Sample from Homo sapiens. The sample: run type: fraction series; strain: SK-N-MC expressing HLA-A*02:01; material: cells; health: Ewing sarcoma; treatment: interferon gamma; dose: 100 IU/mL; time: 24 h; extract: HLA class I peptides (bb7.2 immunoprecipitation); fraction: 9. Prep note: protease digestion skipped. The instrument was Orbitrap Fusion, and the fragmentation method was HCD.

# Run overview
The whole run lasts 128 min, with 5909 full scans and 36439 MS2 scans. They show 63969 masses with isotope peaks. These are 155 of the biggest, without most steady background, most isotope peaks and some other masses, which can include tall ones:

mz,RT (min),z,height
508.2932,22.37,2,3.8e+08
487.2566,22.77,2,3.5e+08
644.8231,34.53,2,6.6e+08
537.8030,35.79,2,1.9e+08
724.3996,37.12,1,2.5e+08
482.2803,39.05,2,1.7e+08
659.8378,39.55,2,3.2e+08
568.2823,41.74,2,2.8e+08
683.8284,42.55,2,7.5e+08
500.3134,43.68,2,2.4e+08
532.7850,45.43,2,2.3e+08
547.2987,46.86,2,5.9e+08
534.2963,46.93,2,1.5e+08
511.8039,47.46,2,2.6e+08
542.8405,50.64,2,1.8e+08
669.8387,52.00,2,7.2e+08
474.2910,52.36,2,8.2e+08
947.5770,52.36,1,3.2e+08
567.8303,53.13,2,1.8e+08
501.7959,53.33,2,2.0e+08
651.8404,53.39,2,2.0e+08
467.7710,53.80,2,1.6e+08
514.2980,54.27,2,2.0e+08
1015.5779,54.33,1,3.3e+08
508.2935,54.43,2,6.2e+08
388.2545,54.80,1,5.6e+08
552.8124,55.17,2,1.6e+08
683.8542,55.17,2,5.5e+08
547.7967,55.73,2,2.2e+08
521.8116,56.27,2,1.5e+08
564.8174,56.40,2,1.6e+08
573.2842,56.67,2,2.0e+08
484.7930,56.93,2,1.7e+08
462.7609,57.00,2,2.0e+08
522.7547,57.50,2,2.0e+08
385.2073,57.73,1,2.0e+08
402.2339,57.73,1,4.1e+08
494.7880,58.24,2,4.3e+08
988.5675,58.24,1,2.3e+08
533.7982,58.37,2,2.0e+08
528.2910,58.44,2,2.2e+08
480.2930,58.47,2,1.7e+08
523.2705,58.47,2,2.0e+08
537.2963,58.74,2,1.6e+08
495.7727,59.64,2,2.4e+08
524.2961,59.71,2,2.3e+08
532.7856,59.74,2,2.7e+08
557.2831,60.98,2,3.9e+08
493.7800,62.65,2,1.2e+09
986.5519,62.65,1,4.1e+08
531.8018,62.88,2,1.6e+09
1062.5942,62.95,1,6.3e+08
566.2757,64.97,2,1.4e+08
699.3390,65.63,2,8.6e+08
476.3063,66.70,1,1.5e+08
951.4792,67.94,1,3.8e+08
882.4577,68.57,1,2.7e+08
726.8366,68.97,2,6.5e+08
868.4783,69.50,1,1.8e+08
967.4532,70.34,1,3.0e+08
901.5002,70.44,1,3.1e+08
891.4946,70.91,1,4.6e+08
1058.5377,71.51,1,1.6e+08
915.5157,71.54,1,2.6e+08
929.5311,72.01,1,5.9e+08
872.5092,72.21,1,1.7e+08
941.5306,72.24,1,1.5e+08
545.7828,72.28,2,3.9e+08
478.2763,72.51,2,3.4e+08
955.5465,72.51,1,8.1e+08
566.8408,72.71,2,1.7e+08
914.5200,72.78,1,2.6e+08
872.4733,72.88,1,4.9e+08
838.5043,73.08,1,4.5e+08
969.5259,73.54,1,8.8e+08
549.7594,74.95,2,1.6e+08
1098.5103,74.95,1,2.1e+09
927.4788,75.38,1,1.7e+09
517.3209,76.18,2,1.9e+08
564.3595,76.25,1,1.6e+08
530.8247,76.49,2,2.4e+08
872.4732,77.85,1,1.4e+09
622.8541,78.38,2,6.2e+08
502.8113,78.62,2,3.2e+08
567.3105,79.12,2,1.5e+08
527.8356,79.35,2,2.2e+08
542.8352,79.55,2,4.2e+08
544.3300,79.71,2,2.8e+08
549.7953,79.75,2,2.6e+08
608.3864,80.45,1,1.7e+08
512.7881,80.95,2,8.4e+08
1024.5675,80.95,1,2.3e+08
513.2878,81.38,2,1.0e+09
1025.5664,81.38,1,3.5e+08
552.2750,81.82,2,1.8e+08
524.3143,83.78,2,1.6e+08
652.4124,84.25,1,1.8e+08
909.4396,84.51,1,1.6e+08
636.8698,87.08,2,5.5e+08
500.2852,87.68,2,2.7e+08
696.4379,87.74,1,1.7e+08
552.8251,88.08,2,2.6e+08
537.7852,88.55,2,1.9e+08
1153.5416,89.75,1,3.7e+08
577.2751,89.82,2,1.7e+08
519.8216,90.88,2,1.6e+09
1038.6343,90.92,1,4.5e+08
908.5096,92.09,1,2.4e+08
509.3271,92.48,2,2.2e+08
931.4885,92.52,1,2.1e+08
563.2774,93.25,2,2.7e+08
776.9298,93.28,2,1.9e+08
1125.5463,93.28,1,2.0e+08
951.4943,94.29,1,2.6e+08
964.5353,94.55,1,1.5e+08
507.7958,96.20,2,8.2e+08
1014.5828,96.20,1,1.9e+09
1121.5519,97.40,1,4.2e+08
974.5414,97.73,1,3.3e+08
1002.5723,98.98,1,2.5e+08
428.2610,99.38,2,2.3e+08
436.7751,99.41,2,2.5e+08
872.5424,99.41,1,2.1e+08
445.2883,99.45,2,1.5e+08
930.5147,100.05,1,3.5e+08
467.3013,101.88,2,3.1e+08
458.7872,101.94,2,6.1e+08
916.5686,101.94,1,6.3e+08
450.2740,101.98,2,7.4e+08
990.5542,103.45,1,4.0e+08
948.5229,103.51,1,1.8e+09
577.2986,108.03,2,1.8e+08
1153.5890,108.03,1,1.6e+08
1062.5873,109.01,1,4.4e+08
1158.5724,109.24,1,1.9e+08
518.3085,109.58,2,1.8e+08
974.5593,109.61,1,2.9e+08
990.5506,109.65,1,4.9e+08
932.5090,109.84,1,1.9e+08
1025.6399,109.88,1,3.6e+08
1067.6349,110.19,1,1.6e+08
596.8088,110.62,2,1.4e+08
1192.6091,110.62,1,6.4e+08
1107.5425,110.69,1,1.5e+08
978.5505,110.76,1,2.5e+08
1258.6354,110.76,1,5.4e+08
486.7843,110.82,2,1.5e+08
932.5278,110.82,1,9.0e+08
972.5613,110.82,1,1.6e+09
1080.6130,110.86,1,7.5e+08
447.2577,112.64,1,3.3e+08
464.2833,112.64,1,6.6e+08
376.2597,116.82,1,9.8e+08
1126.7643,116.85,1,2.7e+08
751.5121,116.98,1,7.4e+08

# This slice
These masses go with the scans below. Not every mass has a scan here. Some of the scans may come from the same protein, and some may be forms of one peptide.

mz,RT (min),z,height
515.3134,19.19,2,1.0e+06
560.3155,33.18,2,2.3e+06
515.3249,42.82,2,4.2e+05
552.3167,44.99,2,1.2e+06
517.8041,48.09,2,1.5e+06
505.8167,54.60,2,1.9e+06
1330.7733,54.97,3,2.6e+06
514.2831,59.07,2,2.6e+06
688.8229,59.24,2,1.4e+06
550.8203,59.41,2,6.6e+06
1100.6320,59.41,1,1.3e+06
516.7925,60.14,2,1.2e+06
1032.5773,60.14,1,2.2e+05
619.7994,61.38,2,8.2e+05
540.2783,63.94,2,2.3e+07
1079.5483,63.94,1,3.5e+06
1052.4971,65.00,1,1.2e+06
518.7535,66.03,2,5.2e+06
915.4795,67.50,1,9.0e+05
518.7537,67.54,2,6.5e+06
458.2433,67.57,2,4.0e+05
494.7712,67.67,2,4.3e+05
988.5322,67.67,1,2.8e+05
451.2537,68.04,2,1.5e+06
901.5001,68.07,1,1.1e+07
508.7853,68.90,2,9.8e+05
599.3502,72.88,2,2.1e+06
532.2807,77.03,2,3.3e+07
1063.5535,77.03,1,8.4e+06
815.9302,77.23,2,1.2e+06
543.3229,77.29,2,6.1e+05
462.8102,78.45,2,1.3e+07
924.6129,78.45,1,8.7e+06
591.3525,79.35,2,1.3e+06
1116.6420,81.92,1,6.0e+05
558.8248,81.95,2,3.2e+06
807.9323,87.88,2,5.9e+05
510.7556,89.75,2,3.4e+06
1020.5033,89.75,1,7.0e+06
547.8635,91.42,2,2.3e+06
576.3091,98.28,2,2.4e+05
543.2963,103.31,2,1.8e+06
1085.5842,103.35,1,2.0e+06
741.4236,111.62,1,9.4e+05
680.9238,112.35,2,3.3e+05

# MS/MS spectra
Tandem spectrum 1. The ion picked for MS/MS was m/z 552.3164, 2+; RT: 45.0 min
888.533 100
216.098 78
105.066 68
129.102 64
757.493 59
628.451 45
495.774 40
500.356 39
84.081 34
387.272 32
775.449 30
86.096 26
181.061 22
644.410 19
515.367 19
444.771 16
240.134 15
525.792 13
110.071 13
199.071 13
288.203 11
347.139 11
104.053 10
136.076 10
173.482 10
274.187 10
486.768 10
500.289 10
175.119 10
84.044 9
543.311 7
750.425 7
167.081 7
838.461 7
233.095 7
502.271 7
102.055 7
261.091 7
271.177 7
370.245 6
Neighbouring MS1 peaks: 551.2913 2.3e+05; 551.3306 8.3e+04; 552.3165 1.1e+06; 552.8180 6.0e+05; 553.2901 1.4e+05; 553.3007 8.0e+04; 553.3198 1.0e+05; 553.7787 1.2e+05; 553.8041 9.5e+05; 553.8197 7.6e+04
Sequences that fit: {"SQMEKIVRI": "99%"}
Source protein: Aspartate aminotransferase, cytoplasmic (GOT1, P17174)
Annotation: 84.044 -> imm(E-H2O), 84.081 -> imm(K-NH3), 86.096 -> imm(L/I), 102.055 -> imm(E), 104.053 -> imm(M), 199.071 -> b2-NH3, 216.098 -> b2, 233.095 -> internal ME-CO, 261.091 -> internal ME, 271.177 -> y2-NH3, 288.203 -> y2, 347.139 -> b3, 370.245 -> y3-NH3, 387.272 -> y3, 444.771 -> y7 2+, 486.768 -> b8 2+, 500.289 -> y8-NH3 2+, 500.356 -> y4, 502.271 -> internal MEKI, 543.311 -> precursor-H2O 2+, 628.451 -> y5, 757.493 -> y6, 888.533 -> y7

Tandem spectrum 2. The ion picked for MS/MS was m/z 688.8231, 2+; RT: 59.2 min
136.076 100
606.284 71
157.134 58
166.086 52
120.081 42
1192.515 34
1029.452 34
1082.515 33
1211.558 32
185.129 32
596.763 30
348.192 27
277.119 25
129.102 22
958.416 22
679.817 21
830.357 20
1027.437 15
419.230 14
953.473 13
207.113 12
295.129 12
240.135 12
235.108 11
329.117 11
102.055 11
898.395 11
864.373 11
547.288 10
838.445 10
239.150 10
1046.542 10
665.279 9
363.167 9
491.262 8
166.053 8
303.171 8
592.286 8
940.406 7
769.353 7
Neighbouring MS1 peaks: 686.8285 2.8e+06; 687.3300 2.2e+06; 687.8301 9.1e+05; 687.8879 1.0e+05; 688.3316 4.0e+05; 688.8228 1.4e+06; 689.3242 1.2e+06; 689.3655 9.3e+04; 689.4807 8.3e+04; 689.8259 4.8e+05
Sequences that fit: {"ALYAQKYDEEF": "99%"}
Source protein: Exportin-2 (CSE1L, P55060)
Annotation: 102.055 -> imm(E), 120.081 -> imm(F), 136.076 -> imm(Y), 157.134 -> a2, 166.086 -> y1, 185.129 -> b2, 207.113 -> internal YA-CO, 235.108 -> internal YA, 277.119 -> y2-H2O, 295.129 -> y2, 348.192 -> b3, 363.167 -> internal YAQ, 419.230 -> b4, 491.262 -> internal YAQK, 547.288 -> b5, 596.763 -> y9 2+, 606.284 -> b10 2+, 679.817 -> precursor-H2O 2+, 830.357 -> y6, 838.445 -> b7, 940.406 -> y7-H2O, 953.473 -> b8, 958.416 -> y7, 1029.452 -> y8, 1082.515 -> b9, 1192.515 -> y9, 1211.558 -> b10

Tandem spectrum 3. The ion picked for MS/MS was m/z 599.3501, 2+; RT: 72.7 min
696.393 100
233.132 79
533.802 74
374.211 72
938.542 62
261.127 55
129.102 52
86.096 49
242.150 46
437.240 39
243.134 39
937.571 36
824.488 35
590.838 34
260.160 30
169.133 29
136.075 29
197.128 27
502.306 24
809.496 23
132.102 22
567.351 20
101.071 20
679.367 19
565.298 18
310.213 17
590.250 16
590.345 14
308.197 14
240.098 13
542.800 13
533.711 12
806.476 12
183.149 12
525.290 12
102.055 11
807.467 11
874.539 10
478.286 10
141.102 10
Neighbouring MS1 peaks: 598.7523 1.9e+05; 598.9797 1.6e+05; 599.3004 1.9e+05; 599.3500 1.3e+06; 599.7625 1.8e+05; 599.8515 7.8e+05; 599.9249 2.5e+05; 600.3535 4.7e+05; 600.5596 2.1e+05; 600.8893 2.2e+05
Sequences that fit: {"M[Oxidation]LLKPPLEQL": "99%"}
Source protein: EKC/KEOPS complex subunit TP53RK (TP53RK, Q96S44)
Annotation: 86.096 -> imm(L/I), 101.071 -> imm(Q), 102.055 -> imm(E), 132.102 -> y1, 197.128 -> b2-CH4SO, 233.132 -> a2, 242.150 -> y2-H2O, 243.134 -> y2-NH3, 260.160 -> y2, 261.127 -> b2, 308.197 -> internal PPL, 310.213 -> b3-CH4SO, 374.211 -> b3, 437.240 -> internal PPLE, 502.306 -> b4, 525.290 -> b9-NH3 2+, 533.802 -> b9 2+, 565.298 -> internal PPLEQ, 567.351 -> precursor-CH4SO 2+, 590.345 -> precursor-H2O 2+, 590.838 -> precursor-NH3 2+, 679.367 -> y6-NH3, 696.393 -> y6, 806.476 -> y7-H2O, 807.467 -> y7-NH3, 809.496 -> b7, 824.488 -> y7, 874.539 -> b8-CH4SO, 937.571 -> y8, 938.542 -> b8

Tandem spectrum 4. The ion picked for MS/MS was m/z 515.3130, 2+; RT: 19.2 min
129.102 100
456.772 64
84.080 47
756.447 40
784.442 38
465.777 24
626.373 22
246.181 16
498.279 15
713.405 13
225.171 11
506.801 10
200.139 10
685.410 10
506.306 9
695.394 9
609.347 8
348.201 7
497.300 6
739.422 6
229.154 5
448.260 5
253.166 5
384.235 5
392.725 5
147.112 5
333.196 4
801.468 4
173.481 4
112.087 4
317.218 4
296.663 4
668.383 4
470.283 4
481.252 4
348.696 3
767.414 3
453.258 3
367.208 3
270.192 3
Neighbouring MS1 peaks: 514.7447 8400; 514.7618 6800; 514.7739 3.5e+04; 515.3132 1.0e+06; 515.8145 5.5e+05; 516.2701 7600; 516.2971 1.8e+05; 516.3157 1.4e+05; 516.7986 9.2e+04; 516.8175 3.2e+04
Sequences that fit: {"RLNNKSAKV": "99%"}
Source protein: Splicing factor 3B subunit 1 (SF3B1, O75533)
Annotation: 84.080 -> imm(K-NH3), 112.087 -> imm(R-NH3), 200.139 -> internal AK, 229.154 -> y2-NH3, 246.181 -> y2, 253.166 -> b2-NH3, 270.192 -> b2, 317.218 -> y3, 348.201 -> b6-H2O 2+, 348.696 -> b6-NH3 2+, 367.208 -> b3-NH3, 384.235 -> b3, 392.725 -> b7 2+, 448.260 -> b8-NH3 2+, 456.772 -> b8 2+, 470.283 -> a4, 481.252 -> b4-NH3, 498.279 -> b4, 506.306 -> precursor-H2O 2+, 506.801 -> precursor-NH3 2+, 609.347 -> b5-NH3, 626.373 -> b5, 685.410 -> a6, 695.394 -> b6-H2O, 713.405 -> b6, 756.447 -> a7, 767.414 -> b7-NH3, 784.442 -> b7

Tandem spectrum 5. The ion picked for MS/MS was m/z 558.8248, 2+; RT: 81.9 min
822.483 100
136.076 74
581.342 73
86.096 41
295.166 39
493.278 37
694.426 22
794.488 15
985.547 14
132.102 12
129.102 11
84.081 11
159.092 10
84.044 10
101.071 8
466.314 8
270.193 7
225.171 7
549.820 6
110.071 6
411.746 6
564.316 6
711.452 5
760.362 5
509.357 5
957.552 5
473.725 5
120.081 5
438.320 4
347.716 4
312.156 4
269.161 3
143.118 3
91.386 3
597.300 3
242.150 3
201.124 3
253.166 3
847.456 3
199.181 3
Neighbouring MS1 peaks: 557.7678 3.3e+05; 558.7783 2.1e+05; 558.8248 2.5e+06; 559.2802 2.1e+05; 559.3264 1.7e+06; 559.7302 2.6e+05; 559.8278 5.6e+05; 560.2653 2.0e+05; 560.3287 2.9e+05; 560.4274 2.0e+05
Sequences that fit: {"RLPVDLQYL": "99%"}
Source protein: Protein HGH1 homolog (HGH1, Q9BTY7)
Annotation: 84.044 -> imm(Q-NH3), 86.096 -> imm(L/I), 101.071 -> imm(Q), 132.102 -> y1, 136.076 -> imm(Y), 242.150 -> internal LQ, 253.166 -> b2-NH3, 270.193 -> b2, 295.166 -> y2, 312.156 -> internal PVD, 347.716 -> b6 2+, 411.746 -> b7 2+, 438.320 -> a4, 466.314 -> b4, 493.278 -> b8 2+, 549.820 -> precursor-H2O 2+, 564.316 -> b5-NH3, 581.342 -> b5, 694.426 -> b6, 794.488 -> a7, 822.483 -> b7, 847.456 -> y7, 957.552 -> a8, 985.547 -> b8

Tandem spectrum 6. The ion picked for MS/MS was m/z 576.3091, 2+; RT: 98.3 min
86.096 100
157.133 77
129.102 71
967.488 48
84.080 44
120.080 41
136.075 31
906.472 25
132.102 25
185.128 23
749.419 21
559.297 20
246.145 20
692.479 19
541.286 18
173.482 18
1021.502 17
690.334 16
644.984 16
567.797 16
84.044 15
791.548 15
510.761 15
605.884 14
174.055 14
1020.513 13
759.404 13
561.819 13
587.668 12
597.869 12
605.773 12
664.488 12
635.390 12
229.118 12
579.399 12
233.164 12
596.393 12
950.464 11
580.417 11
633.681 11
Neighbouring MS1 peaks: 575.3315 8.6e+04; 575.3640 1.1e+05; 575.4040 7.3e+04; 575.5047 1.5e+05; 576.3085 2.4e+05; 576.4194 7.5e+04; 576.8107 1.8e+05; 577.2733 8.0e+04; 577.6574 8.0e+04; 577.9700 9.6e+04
Sequences that fit: no reliable match

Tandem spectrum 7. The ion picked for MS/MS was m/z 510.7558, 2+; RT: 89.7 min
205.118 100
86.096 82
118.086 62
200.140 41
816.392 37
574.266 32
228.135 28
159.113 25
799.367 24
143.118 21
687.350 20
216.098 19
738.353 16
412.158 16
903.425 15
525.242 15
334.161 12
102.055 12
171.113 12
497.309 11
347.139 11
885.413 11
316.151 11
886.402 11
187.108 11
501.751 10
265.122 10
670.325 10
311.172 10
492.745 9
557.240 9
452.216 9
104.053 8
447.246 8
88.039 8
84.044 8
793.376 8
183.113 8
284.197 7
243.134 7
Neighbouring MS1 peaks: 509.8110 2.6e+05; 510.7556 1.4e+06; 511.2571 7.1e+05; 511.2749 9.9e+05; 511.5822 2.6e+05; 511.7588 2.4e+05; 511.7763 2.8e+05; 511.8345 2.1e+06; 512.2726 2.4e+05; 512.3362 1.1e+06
Sequences that fit: {"NLTNMLESV": "99%"}
Source protein: Retrotransposon Gag-like protein 6 (RTL6, Q6ICC9)
Annotation: 84.044 -> imm(E-H2O), 86.096 -> imm(L/I), 102.055 -> imm(E), 104.053 -> imm(M), 118.086 -> y1, 187.108 -> y2-H2O, 200.140 -> a2, 205.118 -> y2, 216.098 -> internal TN, 228.135 -> b2, 243.134 -> internal LE, 311.172 -> b3-H2O, 316.151 -> y3-H2O, 334.161 -> y3, 347.139 -> internal TNM, 447.246 -> y4, 501.751 -> precursor-H2O 2+, 557.240 -> b5-NH3, 574.266 -> b5, 670.325 -> b6-NH3, 687.350 -> b6, 793.376 -> y7, 799.367 -> b7-NH3, 816.392 -> b7, 885.413 -> b8-H2O, 886.402 -> b8-NH3, 903.425 -> b8

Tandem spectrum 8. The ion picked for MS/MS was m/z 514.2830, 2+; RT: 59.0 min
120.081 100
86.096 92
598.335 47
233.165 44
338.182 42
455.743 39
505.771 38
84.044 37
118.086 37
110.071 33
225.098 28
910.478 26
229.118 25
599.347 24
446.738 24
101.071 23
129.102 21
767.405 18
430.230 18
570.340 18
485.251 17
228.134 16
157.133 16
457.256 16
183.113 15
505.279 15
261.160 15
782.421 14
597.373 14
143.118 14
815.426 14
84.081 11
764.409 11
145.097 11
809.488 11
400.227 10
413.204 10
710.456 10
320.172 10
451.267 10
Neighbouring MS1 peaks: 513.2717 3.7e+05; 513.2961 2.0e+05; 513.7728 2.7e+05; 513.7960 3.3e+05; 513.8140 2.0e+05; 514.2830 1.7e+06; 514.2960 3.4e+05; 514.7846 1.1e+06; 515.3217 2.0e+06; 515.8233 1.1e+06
Sequences that fit: {"FLSHLPSQV": "99%"}
Source protein: Uncharacterized protein KIAA1958 (KIAA1958, Q8N8K9)
Annotation: 84.044 -> imm(Q-NH3), 86.096 -> imm(L/I), 101.071 -> imm(Q), 110.071 -> imm(H), 118.086 -> y1, 120.081 -> imm(F), 225.098 -> internal SH, 228.134 -> y2-H2O, 229.118 -> y2-NH3, 233.165 -> a2, 261.160 -> b2, 320.172 -> internal LSH-H2O, 338.182 -> internal LSH, 413.204 -> y4-NH3, 430.230 -> y4, 446.738 -> b8-H2O 2+, 451.267 -> internal LSHL, 455.743 -> b8 2+, 457.256 -> a4, 485.251 -> b4, 505.279 -> precursor-H2O 2+, 505.771 -> precursor-NH3 2+, 570.340 -> a5, 598.335 -> b5, 764.409 -> b7-H2O, 767.405 -> y7, 782.421 -> b7, 910.478 -> b8

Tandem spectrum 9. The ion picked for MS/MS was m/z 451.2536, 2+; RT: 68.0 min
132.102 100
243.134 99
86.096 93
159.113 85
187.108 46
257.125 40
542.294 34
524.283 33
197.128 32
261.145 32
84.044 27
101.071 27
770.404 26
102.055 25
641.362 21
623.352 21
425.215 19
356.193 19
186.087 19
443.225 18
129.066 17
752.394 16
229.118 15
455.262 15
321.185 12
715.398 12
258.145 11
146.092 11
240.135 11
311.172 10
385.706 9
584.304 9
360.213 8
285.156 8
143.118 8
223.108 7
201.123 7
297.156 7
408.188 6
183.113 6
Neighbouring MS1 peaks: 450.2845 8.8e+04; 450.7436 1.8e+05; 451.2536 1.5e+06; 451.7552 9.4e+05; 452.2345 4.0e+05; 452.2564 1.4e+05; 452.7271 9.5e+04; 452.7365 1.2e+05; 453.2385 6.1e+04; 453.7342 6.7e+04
Sequences that fit: {"SVAGQVVEL": "99%"}
Source protein: Transcriptional regulator Kaiso (ZBTB33, Q86T24)
Annotation: 84.044 -> imm(E-H2O), 86.096 -> imm(L/I), 101.071 -> imm(Q), 102.055 -> imm(E), 129.066 -> internal AG, 132.102 -> y1, 159.113 -> a2, 186.087 -> internal GQ, 187.108 -> b2, 201.123 -> internal VE-CO, 229.118 -> internal VE, 240.135 -> b3-H2O, 243.134 -> y2-H2O, 257.125 -> internal AGQ, 258.145 -> b3, 261.145 -> y2, 285.156 -> internal GQV, 297.156 -> b4-H2O, 356.193 -> internal VAGQ, 360.213 -> y3, 425.215 -> b5-H2O, 443.225 -> b5, 524.283 -> b6-H2O, 542.294 -> b6, 623.352 -> b7-H2O, 641.362 -> b7, 715.398 -> y7, 752.394 -> b8-H2O, 770.404 -> b8

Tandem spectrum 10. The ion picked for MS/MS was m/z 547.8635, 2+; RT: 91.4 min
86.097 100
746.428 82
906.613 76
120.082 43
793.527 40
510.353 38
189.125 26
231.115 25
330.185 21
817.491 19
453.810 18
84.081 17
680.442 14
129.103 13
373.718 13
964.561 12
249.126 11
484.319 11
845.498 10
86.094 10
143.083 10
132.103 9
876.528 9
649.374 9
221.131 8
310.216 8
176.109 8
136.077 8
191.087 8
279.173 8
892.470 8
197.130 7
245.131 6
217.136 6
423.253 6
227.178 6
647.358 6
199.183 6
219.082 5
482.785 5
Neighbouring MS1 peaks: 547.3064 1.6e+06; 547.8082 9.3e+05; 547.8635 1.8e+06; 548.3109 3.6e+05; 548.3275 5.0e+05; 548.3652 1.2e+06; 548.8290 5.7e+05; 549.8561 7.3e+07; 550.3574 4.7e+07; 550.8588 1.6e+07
Sequences that fit: {"KLLEPVLLLG": "99%"}
Source protein: Small ribosomal subunit protein uS9 (RPS16, P62249)
Annotation: 84.081 -> imm(K-NH3), 86.097 -> imm(L/I), 189.125 -> y2, 197.130 -> internal PV, 199.183 -> internal LL-CO, 227.178 -> internal LL, 310.216 -> internal PVL, 453.810 -> b8 2+, 484.319 -> b4, 510.353 -> b9 2+, 680.442 -> b6, 793.527 -> b7, 906.613 -> b8

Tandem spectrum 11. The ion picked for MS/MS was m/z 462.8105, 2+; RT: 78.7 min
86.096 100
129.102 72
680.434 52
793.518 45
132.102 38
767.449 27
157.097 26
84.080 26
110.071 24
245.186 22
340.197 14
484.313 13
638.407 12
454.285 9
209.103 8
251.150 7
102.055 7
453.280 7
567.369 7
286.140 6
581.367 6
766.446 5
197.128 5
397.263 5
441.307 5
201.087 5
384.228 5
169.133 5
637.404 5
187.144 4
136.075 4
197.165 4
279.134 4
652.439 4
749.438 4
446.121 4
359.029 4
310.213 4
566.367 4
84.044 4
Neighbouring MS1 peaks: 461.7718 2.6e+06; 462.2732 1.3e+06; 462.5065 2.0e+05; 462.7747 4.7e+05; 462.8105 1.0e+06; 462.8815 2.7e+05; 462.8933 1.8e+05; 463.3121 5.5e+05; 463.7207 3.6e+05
Compared with scan 10, the neutral mass is about 170.11 Da lighter. The peaks in common include scan 10's b4, b6 and b7.
Sequences that fit: {"KLLEPVLL": "85%", "KELLPVLI": "10%"}
Source protein: Small ribosomal subunit protein uS9 (RPS16, P62249)
Annotation under the best match: 84.044 -> imm(E-H2O), 84.080 -> imm(K-NH3), 86.096 -> imm(L/I), 102.055 -> imm(E), 132.102 -> y1, 169.133 -> internal PV-CO, 197.128 -> internal PV, 245.186 -> y2, 310.213 -> internal PVL, 397.263 -> b7 2+, 441.307 -> y4, 484.313 -> b4, 581.367 -> b5, 652.439 -> a6, 680.434 -> b6, 793.518 -> b7
Likely also present: GVEALIHAI [z=2] - 157.097 -> b2, 286.140 -> b3, 340.197 -> y3, 453.280 -> y4, 566.367 -> y5, 637.404 -> y6, 766.446 -> y7

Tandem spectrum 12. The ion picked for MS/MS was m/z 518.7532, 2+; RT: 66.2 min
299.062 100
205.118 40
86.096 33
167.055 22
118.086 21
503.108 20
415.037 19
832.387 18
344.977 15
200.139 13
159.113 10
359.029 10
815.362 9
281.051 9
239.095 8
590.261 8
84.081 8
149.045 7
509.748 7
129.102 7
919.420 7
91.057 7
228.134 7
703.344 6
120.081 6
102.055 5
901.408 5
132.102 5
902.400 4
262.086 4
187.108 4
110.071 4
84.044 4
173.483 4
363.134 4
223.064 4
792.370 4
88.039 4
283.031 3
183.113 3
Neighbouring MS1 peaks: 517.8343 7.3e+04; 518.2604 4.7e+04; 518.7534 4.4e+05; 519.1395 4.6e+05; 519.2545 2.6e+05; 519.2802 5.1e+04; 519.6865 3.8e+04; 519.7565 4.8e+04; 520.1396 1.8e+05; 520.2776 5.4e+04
Sequences that fit: {"NLSKEMESV": "50%", "NLTNM[Oxidation]LESV": "30%"}
Annotation under the best match: 84.044 -> imm(E-H2O), 84.081 -> imm(K-NH3), 86.096 -> imm(L/I), 102.055 -> imm(E), 118.086 -> y1, 187.108 -> y2-H2O, 200.139 -> a2, 205.118 -> y2, 228.134 -> b2, 509.748 -> precursor-H2O 2+, 703.344 -> b6, 815.362 -> b7-NH3, 832.387 -> b7, 901.408 -> b8-H2O, 902.400 -> b8-NH3, 919.420 -> b8

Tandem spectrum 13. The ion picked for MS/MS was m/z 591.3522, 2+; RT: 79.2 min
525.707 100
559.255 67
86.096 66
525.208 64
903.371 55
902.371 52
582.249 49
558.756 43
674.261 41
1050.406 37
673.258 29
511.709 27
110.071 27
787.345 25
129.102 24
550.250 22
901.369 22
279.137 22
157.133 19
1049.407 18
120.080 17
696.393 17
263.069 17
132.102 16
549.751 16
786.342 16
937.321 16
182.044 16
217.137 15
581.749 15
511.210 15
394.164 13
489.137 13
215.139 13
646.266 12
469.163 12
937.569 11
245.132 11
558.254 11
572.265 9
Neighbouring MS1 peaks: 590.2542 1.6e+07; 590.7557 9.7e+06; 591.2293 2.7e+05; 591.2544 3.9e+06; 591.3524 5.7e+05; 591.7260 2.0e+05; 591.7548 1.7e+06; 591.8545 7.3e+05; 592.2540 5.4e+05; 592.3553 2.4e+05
Compared with scan 3, this peptide measures about 16.00 Da lighter. Recurring here: scan 3's y1, y6 and y8. Moved by the same mass: scan 3's b2 to 245.132.
Sequences that fit: {"MLLKPPLEQL": "90%"}
Source protein: EKC/KEOPS complex subunit TP53RK (TP53RK, Q96S44)
Annotation: 86.096 -> imm(L/I), 132.102 -> y1, 217.137 -> a2, 245.132 -> b2, 696.393 -> y6, 937.569 -> y8

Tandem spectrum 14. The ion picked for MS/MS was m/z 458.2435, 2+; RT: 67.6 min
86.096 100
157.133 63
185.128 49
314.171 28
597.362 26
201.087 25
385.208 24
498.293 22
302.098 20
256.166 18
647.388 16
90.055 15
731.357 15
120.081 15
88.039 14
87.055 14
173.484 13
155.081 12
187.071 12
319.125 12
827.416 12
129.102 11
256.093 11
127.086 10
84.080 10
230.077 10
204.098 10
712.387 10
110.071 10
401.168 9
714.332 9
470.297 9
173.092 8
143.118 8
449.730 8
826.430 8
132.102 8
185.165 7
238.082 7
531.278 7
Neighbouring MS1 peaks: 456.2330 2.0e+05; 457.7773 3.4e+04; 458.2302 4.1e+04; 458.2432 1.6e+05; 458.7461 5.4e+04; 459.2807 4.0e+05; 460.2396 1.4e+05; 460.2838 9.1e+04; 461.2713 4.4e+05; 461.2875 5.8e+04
Sequences that fit: {"ALAELVDNA": "99%"}
Source protein: ATPase MORC2 (MORC2, Q9Y6X9)
Annotation: 86.096 -> imm(L/I), 87.055 -> imm(N), 88.039 -> imm(D), 90.055 -> y1, 157.133 -> a2, 173.092 -> internal AE-CO, 185.128 -> b2, 187.071 -> y2-NH3, 201.087 -> internal AE, 204.098 -> y2, 230.077 -> internal DN, 256.166 -> b3, 302.098 -> y3-NH3, 314.171 -> internal LAE, 319.125 -> y3, 385.208 -> b4, 401.168 -> y4-NH3, 449.730 -> precursor-NH3 2+, 470.297 -> a5, 498.293 -> b5, 531.278 -> y5, 597.362 -> b6, 712.387 -> b7, 714.332 -> y7-NH3, 731.357 -> y7, 826.430 -> b8, 827.416 -> y8-NH3

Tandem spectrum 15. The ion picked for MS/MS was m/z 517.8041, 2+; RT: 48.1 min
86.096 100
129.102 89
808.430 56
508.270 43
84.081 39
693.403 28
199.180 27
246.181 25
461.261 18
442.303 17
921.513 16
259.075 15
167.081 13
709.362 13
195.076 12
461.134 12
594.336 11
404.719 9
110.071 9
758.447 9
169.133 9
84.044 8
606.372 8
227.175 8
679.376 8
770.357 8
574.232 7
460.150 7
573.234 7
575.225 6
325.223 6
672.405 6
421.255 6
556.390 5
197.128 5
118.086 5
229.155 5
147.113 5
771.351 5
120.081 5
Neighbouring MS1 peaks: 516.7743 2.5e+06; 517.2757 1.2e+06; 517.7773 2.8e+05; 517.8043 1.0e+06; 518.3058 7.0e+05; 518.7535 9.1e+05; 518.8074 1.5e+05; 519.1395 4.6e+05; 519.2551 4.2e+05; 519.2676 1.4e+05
Sequences that fit: {"ILDSGKFRV": "99%"}
Source protein: SWI/SNF-related matrix-associated actin-dependent regulator of chromatin subfamily A containing DEAD/H box 1 (SMARCAD1, Q9H4L7)
Annotation: 84.081 -> imm(K-NH3), 86.096 -> imm(L/I), 118.086 -> y1, 120.081 -> imm(F), 199.180 -> a2, 227.175 -> b2, 404.719 -> y7 2+, 421.255 -> y3, 461.261 -> y8 2+, 606.372 -> y5, 693.403 -> y6, 808.430 -> y7, 921.513 -> y8

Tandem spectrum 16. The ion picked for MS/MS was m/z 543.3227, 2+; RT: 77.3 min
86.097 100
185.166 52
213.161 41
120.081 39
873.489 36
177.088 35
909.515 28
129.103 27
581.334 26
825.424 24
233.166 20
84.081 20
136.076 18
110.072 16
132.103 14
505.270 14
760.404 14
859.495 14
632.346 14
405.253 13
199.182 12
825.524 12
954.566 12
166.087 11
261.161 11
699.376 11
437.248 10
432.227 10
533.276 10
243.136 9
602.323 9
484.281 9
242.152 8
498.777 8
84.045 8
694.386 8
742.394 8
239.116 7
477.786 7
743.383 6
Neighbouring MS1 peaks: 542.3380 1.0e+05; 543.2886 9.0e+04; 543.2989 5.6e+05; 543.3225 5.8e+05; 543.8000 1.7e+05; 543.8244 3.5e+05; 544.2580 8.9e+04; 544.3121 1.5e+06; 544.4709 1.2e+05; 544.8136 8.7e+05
Sequences that fit: {"LVLQVTHYL": "99%"}
Source protein: MAU2 chromatid cohesion factor homolog (MAU2, Q9Y6X3)
Annotation: 84.045 -> imm(Q-NH3), 86.097 -> imm(L/I), 110.072 -> imm(H), 132.103 -> y1, 136.076 -> imm(Y), 185.166 -> a2, 213.161 -> b2, 239.116 -> internal TH, 242.152 -> internal LQ, 432.227 -> y3, 437.248 -> y7 2+, 533.276 -> y4, 632.346 -> y5, 742.394 -> y6-H2O, 743.383 -> y6-NH3, 760.404 -> y6, 873.489 -> y7
Likely also present: VLYEPPPLSA [z=2] - 177.088 -> y2, 484.281 -> y5, 505.270 -> b4, 581.334 -> y6, 602.323 -> b5, 699.376 -> b6, 909.515 -> b8

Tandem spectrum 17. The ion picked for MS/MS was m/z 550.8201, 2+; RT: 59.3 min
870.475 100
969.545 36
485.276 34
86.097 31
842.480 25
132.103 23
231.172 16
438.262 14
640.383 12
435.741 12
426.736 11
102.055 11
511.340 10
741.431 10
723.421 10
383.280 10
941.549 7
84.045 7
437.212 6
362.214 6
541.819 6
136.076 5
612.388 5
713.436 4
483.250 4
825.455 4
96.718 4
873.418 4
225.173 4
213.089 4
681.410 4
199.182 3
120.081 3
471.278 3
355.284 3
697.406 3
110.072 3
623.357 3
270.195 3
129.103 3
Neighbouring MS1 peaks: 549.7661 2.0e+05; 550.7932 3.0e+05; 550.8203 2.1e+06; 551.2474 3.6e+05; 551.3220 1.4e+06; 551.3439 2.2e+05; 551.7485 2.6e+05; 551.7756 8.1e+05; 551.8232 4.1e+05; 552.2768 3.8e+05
Sequences that fit: {"RLIQETEVI": "99%"}
Source protein: Vezatin (VEZT, Q9HBM0)
Annotation: 84.045 -> imm(E-H2O), 86.097 -> imm(L/I), 102.055 -> imm(E), 132.103 -> y1, 231.172 -> y2, 270.195 -> b2, 355.284 -> a3, 362.214 -> b6-H2O 2+, 383.280 -> b3, 426.736 -> b7-H2O 2+, 435.741 -> b7 2+, 485.276 -> b8 2+, 511.340 -> b4, 541.819 -> precursor-H2O 2+, 612.388 -> a5, 623.357 -> b5-NH3, 640.383 -> b5, 713.436 -> a6, 723.421 -> b6-H2O, 741.431 -> b6, 842.480 -> a7, 870.475 -> b7, 941.549 -> a8, 969.545 -> b8

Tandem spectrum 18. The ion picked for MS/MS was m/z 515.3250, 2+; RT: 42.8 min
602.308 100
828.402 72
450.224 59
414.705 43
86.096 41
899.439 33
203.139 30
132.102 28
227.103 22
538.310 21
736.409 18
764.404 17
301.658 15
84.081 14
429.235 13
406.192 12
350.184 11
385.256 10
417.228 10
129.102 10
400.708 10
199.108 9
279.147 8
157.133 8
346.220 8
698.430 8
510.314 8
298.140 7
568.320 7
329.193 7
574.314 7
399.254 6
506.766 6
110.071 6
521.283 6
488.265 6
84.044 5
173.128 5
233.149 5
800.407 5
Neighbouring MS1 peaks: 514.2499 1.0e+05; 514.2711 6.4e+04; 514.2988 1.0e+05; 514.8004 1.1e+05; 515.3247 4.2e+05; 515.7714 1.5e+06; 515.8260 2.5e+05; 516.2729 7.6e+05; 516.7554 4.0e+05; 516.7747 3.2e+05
Sequences that fit: {"RTAKLQVTL": "90%"}
Source protein: Vezatin (VEZT, Q9HBM0)
Annotation: 84.044 -> imm(Q-NH3), 84.081 -> imm(K-NH3), 86.096 -> imm(L/I), 132.102 -> y1, 233.149 -> y2, 329.193 -> b3, 399.254 -> b7 2+, 698.430 -> b6
Likely also present: RLM[Oxidation]ANPEAL [z=2] - 203.139 -> y2, 417.228 -> b3, 429.235 -> y4, 488.265 -> b4, 602.308 -> b5, 828.402 -> b7, 899.439 -> b8

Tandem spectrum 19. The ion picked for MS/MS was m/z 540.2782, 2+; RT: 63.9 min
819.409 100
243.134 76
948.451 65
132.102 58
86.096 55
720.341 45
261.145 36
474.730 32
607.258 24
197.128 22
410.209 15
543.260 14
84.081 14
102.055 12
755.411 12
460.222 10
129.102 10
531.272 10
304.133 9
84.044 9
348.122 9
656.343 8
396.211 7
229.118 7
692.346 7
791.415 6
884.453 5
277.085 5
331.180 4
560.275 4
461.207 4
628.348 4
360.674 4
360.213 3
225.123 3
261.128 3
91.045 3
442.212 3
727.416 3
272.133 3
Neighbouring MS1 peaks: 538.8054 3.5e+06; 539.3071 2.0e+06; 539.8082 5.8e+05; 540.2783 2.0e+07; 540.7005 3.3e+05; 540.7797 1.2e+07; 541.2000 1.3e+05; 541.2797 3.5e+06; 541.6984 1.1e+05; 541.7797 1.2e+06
Sequences that fit: {"KMAEM[Oxidation]LVEL": "99%"}
Source protein: MORF4 family-associated protein 1-like 1 (MRFAP1L1, Q96HT8) (or a close relative)
Annotation: 84.044 -> imm(E-H2O), 84.081 -> imm(K-NH3), 86.096 -> imm(L/I), 102.055 -> imm(E), 132.102 -> y1, 229.118 -> internal VE, 243.134 -> y2-H2O, 261.128 -> internal M[Oxidation]L, 261.145 -> y2, 277.085 -> internal EM[Oxidation], 304.133 -> b5 2+, 331.180 -> b3, 348.122 -> internal AEM[Oxidation], 360.213 -> y3, 360.674 -> b6 2+, 410.209 -> b7 2+, 442.212 -> b4-H2O, 460.222 -> b4, 461.207 -> internal AEM[Oxidation]L, 474.730 -> b8 2+, 531.272 -> precursor-H2O 2+, 543.260 -> b5-CH4SO, 607.258 -> b5, 656.343 -> b6-CH4SO, 692.346 -> a6, 720.341 -> b6, 755.411 -> b7-CH4SO, 791.415 -> a7, 819.409 -> b7, 884.453 -> b8-CH4SO, 948.451 -> b8

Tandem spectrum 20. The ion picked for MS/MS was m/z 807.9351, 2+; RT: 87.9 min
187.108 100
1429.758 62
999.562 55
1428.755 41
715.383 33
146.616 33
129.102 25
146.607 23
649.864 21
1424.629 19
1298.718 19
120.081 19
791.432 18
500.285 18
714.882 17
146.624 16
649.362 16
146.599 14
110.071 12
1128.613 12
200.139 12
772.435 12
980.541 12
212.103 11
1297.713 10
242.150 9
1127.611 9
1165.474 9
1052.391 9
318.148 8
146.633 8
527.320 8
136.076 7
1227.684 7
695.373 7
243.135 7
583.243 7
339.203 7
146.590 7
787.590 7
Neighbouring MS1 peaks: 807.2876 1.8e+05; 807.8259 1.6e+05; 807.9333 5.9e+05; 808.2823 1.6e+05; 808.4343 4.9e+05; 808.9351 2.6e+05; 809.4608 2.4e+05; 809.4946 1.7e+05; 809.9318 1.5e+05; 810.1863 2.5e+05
Sequences that fit: {"KLIGDPNLEFVAMPA": "90%"}
Source protein: GTP-binding nuclear protein Ran (RAN, P62826)
Annotation: 120.081 -> imm(F), 187.108 -> y2, 318.148 -> y3, 527.320 -> b5, 649.362 -> b12 2+, 649.864 -> b12 2+ isotope, 714.882 -> b13 2+, 980.541 -> b9, 1127.611 -> b10, 1128.613 -> b10 isotope, 1297.713 -> b12, 1428.755 -> b13, 1429.758 -> b13 isotope

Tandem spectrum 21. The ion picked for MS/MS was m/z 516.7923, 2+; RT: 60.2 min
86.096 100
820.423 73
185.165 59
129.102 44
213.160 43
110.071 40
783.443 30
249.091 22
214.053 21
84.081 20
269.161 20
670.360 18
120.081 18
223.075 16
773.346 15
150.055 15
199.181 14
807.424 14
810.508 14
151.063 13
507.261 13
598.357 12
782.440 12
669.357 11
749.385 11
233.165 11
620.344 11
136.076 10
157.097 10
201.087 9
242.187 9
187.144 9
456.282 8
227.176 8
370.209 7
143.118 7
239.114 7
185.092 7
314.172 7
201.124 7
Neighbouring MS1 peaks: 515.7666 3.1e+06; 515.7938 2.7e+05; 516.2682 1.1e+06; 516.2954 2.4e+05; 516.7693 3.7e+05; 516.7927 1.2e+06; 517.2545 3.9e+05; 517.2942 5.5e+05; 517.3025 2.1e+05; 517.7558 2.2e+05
Sequences that fit: {"VLAELKGVTC": "99%"}
Source protein: Ribosomal biogenesis protein LAS1L (LAS1L, Q9Y4W2)
Annotation: 84.081 -> imm(K-NH3), 86.096 -> imm(L/I), 129.102 -> internal GV-CO, 157.097 -> internal GV, 185.165 -> a2, 201.087 -> internal AE, 201.124 -> internal VT, 213.160 -> b2, 223.075 -> y2, 242.187 -> internal LK, 314.172 -> internal LAE, 456.282 -> b9 2+, 507.261 -> y5, 620.344 -> y6, 749.385 -> y7, 810.508 -> b8, 820.423 -> y8

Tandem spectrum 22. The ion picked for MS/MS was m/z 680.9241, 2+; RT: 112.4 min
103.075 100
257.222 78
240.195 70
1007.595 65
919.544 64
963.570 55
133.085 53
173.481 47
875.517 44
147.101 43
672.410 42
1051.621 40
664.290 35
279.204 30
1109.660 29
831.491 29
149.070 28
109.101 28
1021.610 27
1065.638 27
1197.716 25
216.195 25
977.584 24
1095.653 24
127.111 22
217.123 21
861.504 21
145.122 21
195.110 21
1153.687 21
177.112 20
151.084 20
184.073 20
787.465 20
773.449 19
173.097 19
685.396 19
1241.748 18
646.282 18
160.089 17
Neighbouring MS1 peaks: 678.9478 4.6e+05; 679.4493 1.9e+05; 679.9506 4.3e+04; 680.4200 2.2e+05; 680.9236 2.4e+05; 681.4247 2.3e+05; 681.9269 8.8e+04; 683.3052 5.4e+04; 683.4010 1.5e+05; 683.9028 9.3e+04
Sequences that fit: no confident match

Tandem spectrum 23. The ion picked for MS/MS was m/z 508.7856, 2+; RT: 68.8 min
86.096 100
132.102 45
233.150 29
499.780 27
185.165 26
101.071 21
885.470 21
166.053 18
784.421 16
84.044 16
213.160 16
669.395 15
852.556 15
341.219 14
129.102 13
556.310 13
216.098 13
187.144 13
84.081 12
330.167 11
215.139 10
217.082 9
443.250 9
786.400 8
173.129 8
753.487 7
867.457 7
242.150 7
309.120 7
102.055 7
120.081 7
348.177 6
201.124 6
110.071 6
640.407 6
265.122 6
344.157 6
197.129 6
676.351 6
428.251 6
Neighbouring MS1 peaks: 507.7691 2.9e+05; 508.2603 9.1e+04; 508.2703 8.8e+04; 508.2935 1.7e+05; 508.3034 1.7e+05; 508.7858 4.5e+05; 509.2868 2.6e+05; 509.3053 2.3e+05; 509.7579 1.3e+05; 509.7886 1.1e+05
Sequences that fit: {"VLQSQLDTL": "99%"}
Source protein: Tripartite motif-containing protein 2 (TRIM2, Q9C040) (or a close relative)
Annotation: 84.044 -> imm(Q-NH3), 86.096 -> imm(L/I), 101.071 -> imm(Q), 132.102 -> y1, 185.165 -> a2, 213.160 -> b2, 215.139 -> y2-H2O, 216.098 -> internal QS, 217.082 -> internal DT, 233.150 -> y2, 242.150 -> internal LQ, 330.167 -> y3-H2O, 341.219 -> b3, 344.157 -> internal QSQ, 348.177 -> y3, 428.251 -> b4, 443.250 -> y4-H2O, 499.780 -> precursor-H2O 2+, 556.310 -> b5, 669.395 -> b6, 676.351 -> y6, 784.421 -> b7, 786.400 -> y7-H2O, 867.457 -> b8-H2O, 885.470 -> b8

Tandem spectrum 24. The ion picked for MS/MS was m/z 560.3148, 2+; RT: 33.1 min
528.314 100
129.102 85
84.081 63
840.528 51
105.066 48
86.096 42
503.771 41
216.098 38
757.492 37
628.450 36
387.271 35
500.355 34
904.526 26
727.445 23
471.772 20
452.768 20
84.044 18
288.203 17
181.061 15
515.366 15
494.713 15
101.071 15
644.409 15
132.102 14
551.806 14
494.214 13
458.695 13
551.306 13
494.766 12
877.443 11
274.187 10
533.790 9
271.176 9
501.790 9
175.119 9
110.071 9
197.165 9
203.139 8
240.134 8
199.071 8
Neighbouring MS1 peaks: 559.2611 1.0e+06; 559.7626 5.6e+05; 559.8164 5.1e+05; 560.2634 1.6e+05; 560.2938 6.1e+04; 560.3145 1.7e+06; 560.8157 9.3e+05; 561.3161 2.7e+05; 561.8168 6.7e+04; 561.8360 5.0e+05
Compared with scan 1, this peptide measures about 16.00 Da heavier. The peaks in common include scan 1's b2, y2, y3, y4, y5 and y6. Moved by the same mass, divided by the ion's charge: that scan's b8 2+ to 494.766, y7 to 904.526, y7 2+ to 452.768.
Sequences that fit: {"SQM[Oxidation]EKIVRI": "99%"}
Source protein: Aspartate aminotransferase, cytoplasmic (GOT1, P17174)
Annotation: 84.044 -> imm(E-H2O), 84.081 -> imm(K-NH3), 86.096 -> imm(L/I), 101.071 -> imm(Q), 132.102 -> y1, 199.071 -> b2-NH3, 216.098 -> b2, 271.176 -> y2-NH3, 288.203 -> y2, 387.271 -> y3, 452.768 -> y7 2+, 494.766 -> b8 2+, 500.355 -> y4, 528.314 -> precursor-CH4SO 2+, 551.306 -> precursor-H2O 2+, 551.806 -> precursor-H2O 2+ isotope, 628.450 -> y5, 757.492 -> y6, 840.528 -> y7-CH4SO, 904.526 -> y7

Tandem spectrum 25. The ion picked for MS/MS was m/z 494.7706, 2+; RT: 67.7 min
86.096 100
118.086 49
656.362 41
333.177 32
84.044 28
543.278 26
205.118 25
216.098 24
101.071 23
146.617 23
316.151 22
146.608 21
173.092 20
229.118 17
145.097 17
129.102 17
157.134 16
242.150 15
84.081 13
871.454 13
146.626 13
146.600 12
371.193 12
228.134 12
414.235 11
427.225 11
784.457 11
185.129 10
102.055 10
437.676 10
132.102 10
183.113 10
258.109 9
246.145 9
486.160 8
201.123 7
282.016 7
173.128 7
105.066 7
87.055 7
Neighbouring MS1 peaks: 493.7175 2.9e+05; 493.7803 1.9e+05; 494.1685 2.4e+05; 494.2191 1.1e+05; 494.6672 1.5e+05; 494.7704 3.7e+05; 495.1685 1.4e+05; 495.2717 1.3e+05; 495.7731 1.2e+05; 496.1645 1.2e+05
Sequences that fit: {"TALQEISQV": "99%"}
Source protein: MAU2 chromatid cohesion factor homolog (MAU2, Q9Y6X3)
Annotation: 84.044 -> imm(E-H2O), 86.096 -> imm(L/I), 101.071 -> imm(Q), 102.055 -> imm(E), 118.086 -> y1, 145.097 -> a2, 157.134 -> internal AL-CO, 173.092 -> b2, 173.128 -> internal IS-CO, 183.113 -> internal IS-H2O, 185.129 -> internal AL, 201.123 -> internal IS, 216.098 -> internal SQ, 228.134 -> y2-H2O, 229.118 -> y2-NH3, 242.150 -> internal LQ, 246.145 -> y2, 258.109 -> internal QE, 316.151 -> y3-NH3, 333.177 -> y3, 371.193 -> internal LQE, 414.235 -> b4, 543.278 -> b5, 656.362 -> b6, 871.454 -> b8

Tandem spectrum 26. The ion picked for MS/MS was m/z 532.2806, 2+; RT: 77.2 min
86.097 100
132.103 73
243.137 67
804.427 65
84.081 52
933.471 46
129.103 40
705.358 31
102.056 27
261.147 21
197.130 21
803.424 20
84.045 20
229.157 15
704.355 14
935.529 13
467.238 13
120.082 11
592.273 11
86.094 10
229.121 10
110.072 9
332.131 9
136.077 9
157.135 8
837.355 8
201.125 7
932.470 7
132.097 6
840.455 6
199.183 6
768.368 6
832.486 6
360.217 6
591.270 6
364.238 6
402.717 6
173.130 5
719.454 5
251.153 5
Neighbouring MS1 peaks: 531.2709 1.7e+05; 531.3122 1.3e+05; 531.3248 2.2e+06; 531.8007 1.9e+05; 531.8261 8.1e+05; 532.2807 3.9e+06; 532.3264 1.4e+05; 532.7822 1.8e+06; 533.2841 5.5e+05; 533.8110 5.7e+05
Compared with scan 19, the neutral mass is about 16.00 Da lighter. Shared peaks include that scan's y1, y2 and y3. Moved by the same mass: that scan's b5 to 591.270, b6 to 704.355, b7 to 803.424, b8 to 932.470.
Sequences that fit: {"KMAEMLVEL": "99%"}
Source protein: MORF4 family-associated protein 1-like 1 (MRFAP1L1, Q96HT8) (or a close relative)
Annotation: 84.045 -> imm(E-H2O), 84.081 -> imm(K-NH3), 86.097 -> imm(L/I), 102.056 -> imm(E), 132.103 -> y1, 201.125 -> internal VE-CO, 229.121 -> internal VE, 243.137 -> y2-H2O, 261.147 -> y2, 332.131 -> internal MAE, 360.217 -> y3, 591.270 -> b5, 704.355 -> b6, 803.424 -> b7, 804.427 -> y7, 932.470 -> b8

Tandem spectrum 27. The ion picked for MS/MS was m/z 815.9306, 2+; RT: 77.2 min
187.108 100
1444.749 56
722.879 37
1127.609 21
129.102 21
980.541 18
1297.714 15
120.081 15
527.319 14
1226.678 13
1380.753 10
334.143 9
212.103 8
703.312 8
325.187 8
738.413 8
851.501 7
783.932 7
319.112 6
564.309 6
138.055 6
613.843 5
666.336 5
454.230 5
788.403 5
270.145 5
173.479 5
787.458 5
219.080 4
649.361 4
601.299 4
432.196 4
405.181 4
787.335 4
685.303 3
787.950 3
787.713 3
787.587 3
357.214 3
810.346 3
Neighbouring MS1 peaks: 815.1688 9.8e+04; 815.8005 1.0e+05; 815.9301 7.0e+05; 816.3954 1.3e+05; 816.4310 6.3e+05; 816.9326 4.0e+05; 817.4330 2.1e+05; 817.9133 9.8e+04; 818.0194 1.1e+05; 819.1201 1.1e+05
Against scan 20, the neutral mass is about 15.99 Da heavier. Shared peaks include that scan's b5, b9, b10, b12, b12 2+ and y2. Shifted by that mass, divided by the ion's charge: that scan's b13 to 1444.749, b13 2+ to 722.879, y3 to 334.143.
Sequences that fit: {"KLIGDPNLEFVAM[Oxidation]PA": "99%"}
Source protein: GTP-binding nuclear protein Ran (RAN, P62826)
Annotation: 120.081 -> imm(F), 187.108 -> y2, 212.103 -> internal PN, 219.080 -> internal AM[Oxidation], 270.145 -> y3-CH4SO, 325.187 -> internal PNL, 334.143 -> y3, 405.181 -> y4, 454.230 -> internal PNLE, 527.319 -> b5, 564.309 -> b10 2+, 601.299 -> internal PNLEF, 613.843 -> b11 2+, 649.361 -> b12 2+, 722.879 -> b13 2+, 738.413 -> b7, 783.932 -> precursor-CH4SO 2+, 851.501 -> b8, 980.541 -> b9, 1127.609 -> b10, 1226.678 -> b11, 1297.714 -> b12, 1380.753 -> b13-CH4SO, 1444.749 -> b13

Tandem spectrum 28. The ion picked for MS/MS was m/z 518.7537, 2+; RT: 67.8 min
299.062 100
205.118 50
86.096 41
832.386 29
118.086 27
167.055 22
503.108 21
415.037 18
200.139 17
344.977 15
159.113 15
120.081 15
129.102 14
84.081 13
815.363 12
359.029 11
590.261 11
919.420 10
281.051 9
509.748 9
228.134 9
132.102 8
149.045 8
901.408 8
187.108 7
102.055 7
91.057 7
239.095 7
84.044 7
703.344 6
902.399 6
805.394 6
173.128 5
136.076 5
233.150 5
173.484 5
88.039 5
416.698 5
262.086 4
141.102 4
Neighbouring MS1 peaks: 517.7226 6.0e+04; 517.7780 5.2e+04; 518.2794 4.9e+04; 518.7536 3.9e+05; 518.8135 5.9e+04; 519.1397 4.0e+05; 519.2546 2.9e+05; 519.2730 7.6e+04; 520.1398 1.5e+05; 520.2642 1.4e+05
Sequences that fit: {"NLSKEMESV": "60%", "NLTNM[Oxidation]LESV": "20%"}
Annotation under the best match: 84.044 -> imm(E-H2O), 84.081 -> imm(K-NH3), 86.096 -> imm(L/I), 102.055 -> imm(E), 118.086 -> y1, 187.108 -> y2-H2O, 200.139 -> a2, 205.118 -> y2, 228.134 -> b2, 416.698 -> b7 2+, 509.748 -> precursor-H2O 2+, 703.344 -> b6, 815.363 -> b7-NH3, 832.386 -> b7, 901.408 -> b8-H2O, 902.399 -> b8-NH3, 919.420 -> b8

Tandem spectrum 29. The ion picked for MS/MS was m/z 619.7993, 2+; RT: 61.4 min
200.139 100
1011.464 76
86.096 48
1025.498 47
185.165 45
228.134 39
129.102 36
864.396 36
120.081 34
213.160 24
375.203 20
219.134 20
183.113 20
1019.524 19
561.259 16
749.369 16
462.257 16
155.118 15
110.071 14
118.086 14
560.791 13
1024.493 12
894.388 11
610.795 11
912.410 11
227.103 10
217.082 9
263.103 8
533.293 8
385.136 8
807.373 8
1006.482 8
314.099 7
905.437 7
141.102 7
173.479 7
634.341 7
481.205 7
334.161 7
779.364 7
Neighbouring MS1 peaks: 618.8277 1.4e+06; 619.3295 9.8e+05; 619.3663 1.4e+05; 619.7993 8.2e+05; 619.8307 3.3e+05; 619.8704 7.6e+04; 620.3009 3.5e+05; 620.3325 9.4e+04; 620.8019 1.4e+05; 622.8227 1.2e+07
Sequences that fit: {"NLFDDTAKTDV": "99%"}
Source protein: Nipped-B-like protein (NIPBL, Q6KC79)
Annotation: 86.096 -> imm(L/I), 118.086 -> y1, 120.081 -> imm(F), 200.139 -> a2, 217.082 -> internal DT, 228.134 -> b2, 263.103 -> internal FD, 334.161 -> y3, 375.203 -> b3, 462.257 -> y4, 533.293 -> y5, 561.259 -> b10 2+, 610.795 -> precursor-H2O 2+, 634.341 -> y6, 749.369 -> y7, 864.396 -> y8, 905.437 -> b8, 1006.482 -> b9, 1011.464 -> y9

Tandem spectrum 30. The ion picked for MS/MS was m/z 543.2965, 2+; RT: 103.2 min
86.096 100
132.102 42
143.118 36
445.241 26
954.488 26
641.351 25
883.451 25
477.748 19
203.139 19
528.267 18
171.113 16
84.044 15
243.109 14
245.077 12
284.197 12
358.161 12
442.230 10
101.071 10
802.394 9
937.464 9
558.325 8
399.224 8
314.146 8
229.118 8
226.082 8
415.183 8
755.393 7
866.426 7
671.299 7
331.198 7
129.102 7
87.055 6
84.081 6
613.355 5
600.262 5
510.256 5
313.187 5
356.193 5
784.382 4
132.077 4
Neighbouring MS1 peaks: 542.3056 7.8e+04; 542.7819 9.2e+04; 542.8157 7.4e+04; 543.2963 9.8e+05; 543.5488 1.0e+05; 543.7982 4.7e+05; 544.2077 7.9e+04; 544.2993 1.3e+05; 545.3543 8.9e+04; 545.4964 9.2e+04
Sequences that fit: {"GLIDELNQAL": "99%"}
Source protein: Enoyl-CoA hydratase, mitochondrial (ECHS1, P30084)
Annotation: 84.044 -> imm(E-H2O), 86.096 -> imm(L/I), 87.055 -> imm(N), 101.071 -> imm(Q), 132.102 -> y1, 143.118 -> a2, 171.113 -> b2, 203.139 -> y2, 229.118 -> internal ID, 243.109 -> internal NQ, 245.077 -> internal DE, 284.197 -> b3, 313.187 -> y3-H2O, 314.146 -> internal NQA, 331.198 -> y3, 356.193 -> internal LNQ, 358.161 -> internal IDE, 399.224 -> b4, 445.241 -> y4, 510.256 -> b5-H2O, 528.267 -> b5, 558.325 -> y5, 613.355 -> a6, 641.351 -> b6, 755.393 -> b7, 784.382 -> y7-H2O, 802.394 -> y7, 866.426 -> b8-NH3, 883.451 -> b8, 937.464 -> b9-NH3, 954.488 -> b9

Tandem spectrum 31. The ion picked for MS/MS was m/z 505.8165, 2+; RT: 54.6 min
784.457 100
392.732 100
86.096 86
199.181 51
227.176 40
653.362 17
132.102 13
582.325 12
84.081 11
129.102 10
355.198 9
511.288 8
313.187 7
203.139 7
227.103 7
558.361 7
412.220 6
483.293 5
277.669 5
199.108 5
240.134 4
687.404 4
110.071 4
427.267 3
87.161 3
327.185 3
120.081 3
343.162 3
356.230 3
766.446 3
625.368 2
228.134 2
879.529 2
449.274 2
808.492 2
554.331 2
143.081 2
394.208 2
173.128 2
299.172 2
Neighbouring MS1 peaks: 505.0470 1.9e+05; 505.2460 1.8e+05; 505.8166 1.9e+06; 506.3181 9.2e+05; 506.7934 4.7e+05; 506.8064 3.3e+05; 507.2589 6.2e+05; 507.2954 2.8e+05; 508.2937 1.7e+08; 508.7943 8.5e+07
Sequences that fit: {"ILPEKGVAAL": "90%", "LLPLDKQAL": "5%"}
Source protein: Tripartite motif-containing protein 2 (TRIM2, Q9C040)
Annotation under the best match: 84.081 -> imm(K-NH3), 86.096 -> imm(L/I), 132.102 -> y1, 143.081 -> internal AA, 199.108 -> internal PE-CO, 199.181 -> a2, 203.139 -> y2, 227.103 -> internal PE, 227.176 -> b2, 228.134 -> internal GVA, 299.172 -> internal GVAA, 355.198 -> internal PEK, 356.230 -> internal KGVA, 392.732 -> y8 2+, 412.220 -> internal PEKG, 449.274 -> y9 2+, 511.288 -> internal PEKGV, 558.361 -> y6, 582.325 -> internal PEKGVA, 687.404 -> y7, 766.446 -> y8-H2O, 784.457 -> y8, 808.492 -> b8, 879.529 -> b9

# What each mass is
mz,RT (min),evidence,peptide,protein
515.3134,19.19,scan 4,RLNNKSAKV,SF3B1
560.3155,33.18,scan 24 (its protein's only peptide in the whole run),SQM[Oxidation]EKIVRI,GOT1 (rests on one peptide)
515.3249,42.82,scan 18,RTAKLQVTL,VEZT
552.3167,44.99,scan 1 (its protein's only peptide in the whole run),SQMEKIVRI,GOT1 (rests on one peptide)
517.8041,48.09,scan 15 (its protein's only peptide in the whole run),ILDSGKFRV,SMARCAD1 (rests on one peptide)
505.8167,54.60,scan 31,ILPEKGVAAL,TRIM2
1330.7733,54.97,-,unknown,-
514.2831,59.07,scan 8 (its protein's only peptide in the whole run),FLSHLPSQV,KIAA1958 (rests on one peptide)
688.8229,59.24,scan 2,ALYAQKYDEEF,CSE1L
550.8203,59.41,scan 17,RLIQETEVI,VEZT
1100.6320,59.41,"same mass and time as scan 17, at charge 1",RLIQETEVI,VEZT
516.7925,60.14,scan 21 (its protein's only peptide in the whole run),VLAELKGVTC,LAS1L (rests on one peptide)
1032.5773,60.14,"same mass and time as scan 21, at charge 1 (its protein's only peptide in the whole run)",VLAELKGVTC,LAS1L (rests on one peptide)
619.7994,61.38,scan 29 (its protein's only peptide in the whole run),NLFDDTAKTDV,NIPBL (rests on one peptide)
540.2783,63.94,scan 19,KMAEM[Oxidation]LVEL,MRFAP1L1 (or a close relative)
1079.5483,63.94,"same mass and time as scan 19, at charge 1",KMAEM[Oxidation]LVEL,MRFAP1L1 (or a close relative)
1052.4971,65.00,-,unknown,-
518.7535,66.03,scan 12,NLSKEMESV (only a guess),-
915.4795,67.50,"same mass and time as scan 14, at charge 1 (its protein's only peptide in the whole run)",ALAELVDNA,MORC2 (rests on one peptide)
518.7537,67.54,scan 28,NLSKEMESV (uncertain),-
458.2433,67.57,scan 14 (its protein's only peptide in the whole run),ALAELVDNA,MORC2 (rests on one peptide)
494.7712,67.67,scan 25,TALQEISQV,MAU2
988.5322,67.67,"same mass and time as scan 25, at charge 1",TALQEISQV,MAU2
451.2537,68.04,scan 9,SVAGQVVEL,ZBTB33
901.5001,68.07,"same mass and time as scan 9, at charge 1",SVAGQVVEL,ZBTB33
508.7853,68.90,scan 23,VLQSQLDTL,TRIM2 (or a close relative)
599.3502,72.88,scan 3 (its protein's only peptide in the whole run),M[Oxidation]LLKPPLEQL,TP53RK (rests on one peptide)
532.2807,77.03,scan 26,KMAEMLVEL,MRFAP1L1 (or a close relative)
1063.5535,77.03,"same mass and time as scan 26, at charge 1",KMAEMLVEL,MRFAP1L1 (or a close relative)
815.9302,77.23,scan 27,KLIGDPNLEFVAM[Oxidation]PA,RAN
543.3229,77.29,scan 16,LVLQVTHYL,MAU2
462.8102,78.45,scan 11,KLLEPVLL,RPS16
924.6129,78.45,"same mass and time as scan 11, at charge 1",KLLEPVLL,RPS16
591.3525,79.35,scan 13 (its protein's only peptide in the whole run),MLLKPPLEQL,TP53RK (rests on one peptide)
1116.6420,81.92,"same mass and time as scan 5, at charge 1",RLPVDLQYL,HGH1
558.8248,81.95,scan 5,RLPVDLQYL,HGH1
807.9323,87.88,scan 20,KLIGDPNLEFVAMPA,RAN
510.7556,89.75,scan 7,NLTNMLESV,RTL6
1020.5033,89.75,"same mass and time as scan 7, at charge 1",NLTNMLESV,RTL6
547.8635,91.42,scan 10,KLLEPVLLLG,RPS16
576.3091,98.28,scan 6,unknown,-
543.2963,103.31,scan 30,GLIDELNQAL,ECHS1
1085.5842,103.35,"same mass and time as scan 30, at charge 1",GLIDELNQAL,ECHS1
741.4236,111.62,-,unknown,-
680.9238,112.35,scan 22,unknown,-

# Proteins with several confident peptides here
- Scans 10 and 11: 2 peptides of Small ribosomal subunit protein uS9 (RPS16, P62249). These scans cover residues 50-59 of its 146 residues.
- Scans 16 and 25: 2 peptides of MAU2 chromatid cohesion factor homolog (MAU2, Q9Y6X3). These scans cover residues 233-241 and 355-363 of its 613 residues.
- Scans 17 and 18: 2 peptides of Vezatin (VEZT, Q9HBM0). These scans cover residues 189-197 and 223-231 of its 779 residues.
- Scans 23 and 31: 2 peptides of Tripartite motif-containing protein 2 (TRIM2, Q9C040). These scans cover residues 68-77 and 236-244 of its 744 residues. 1 of the peptides could also come from a close relative.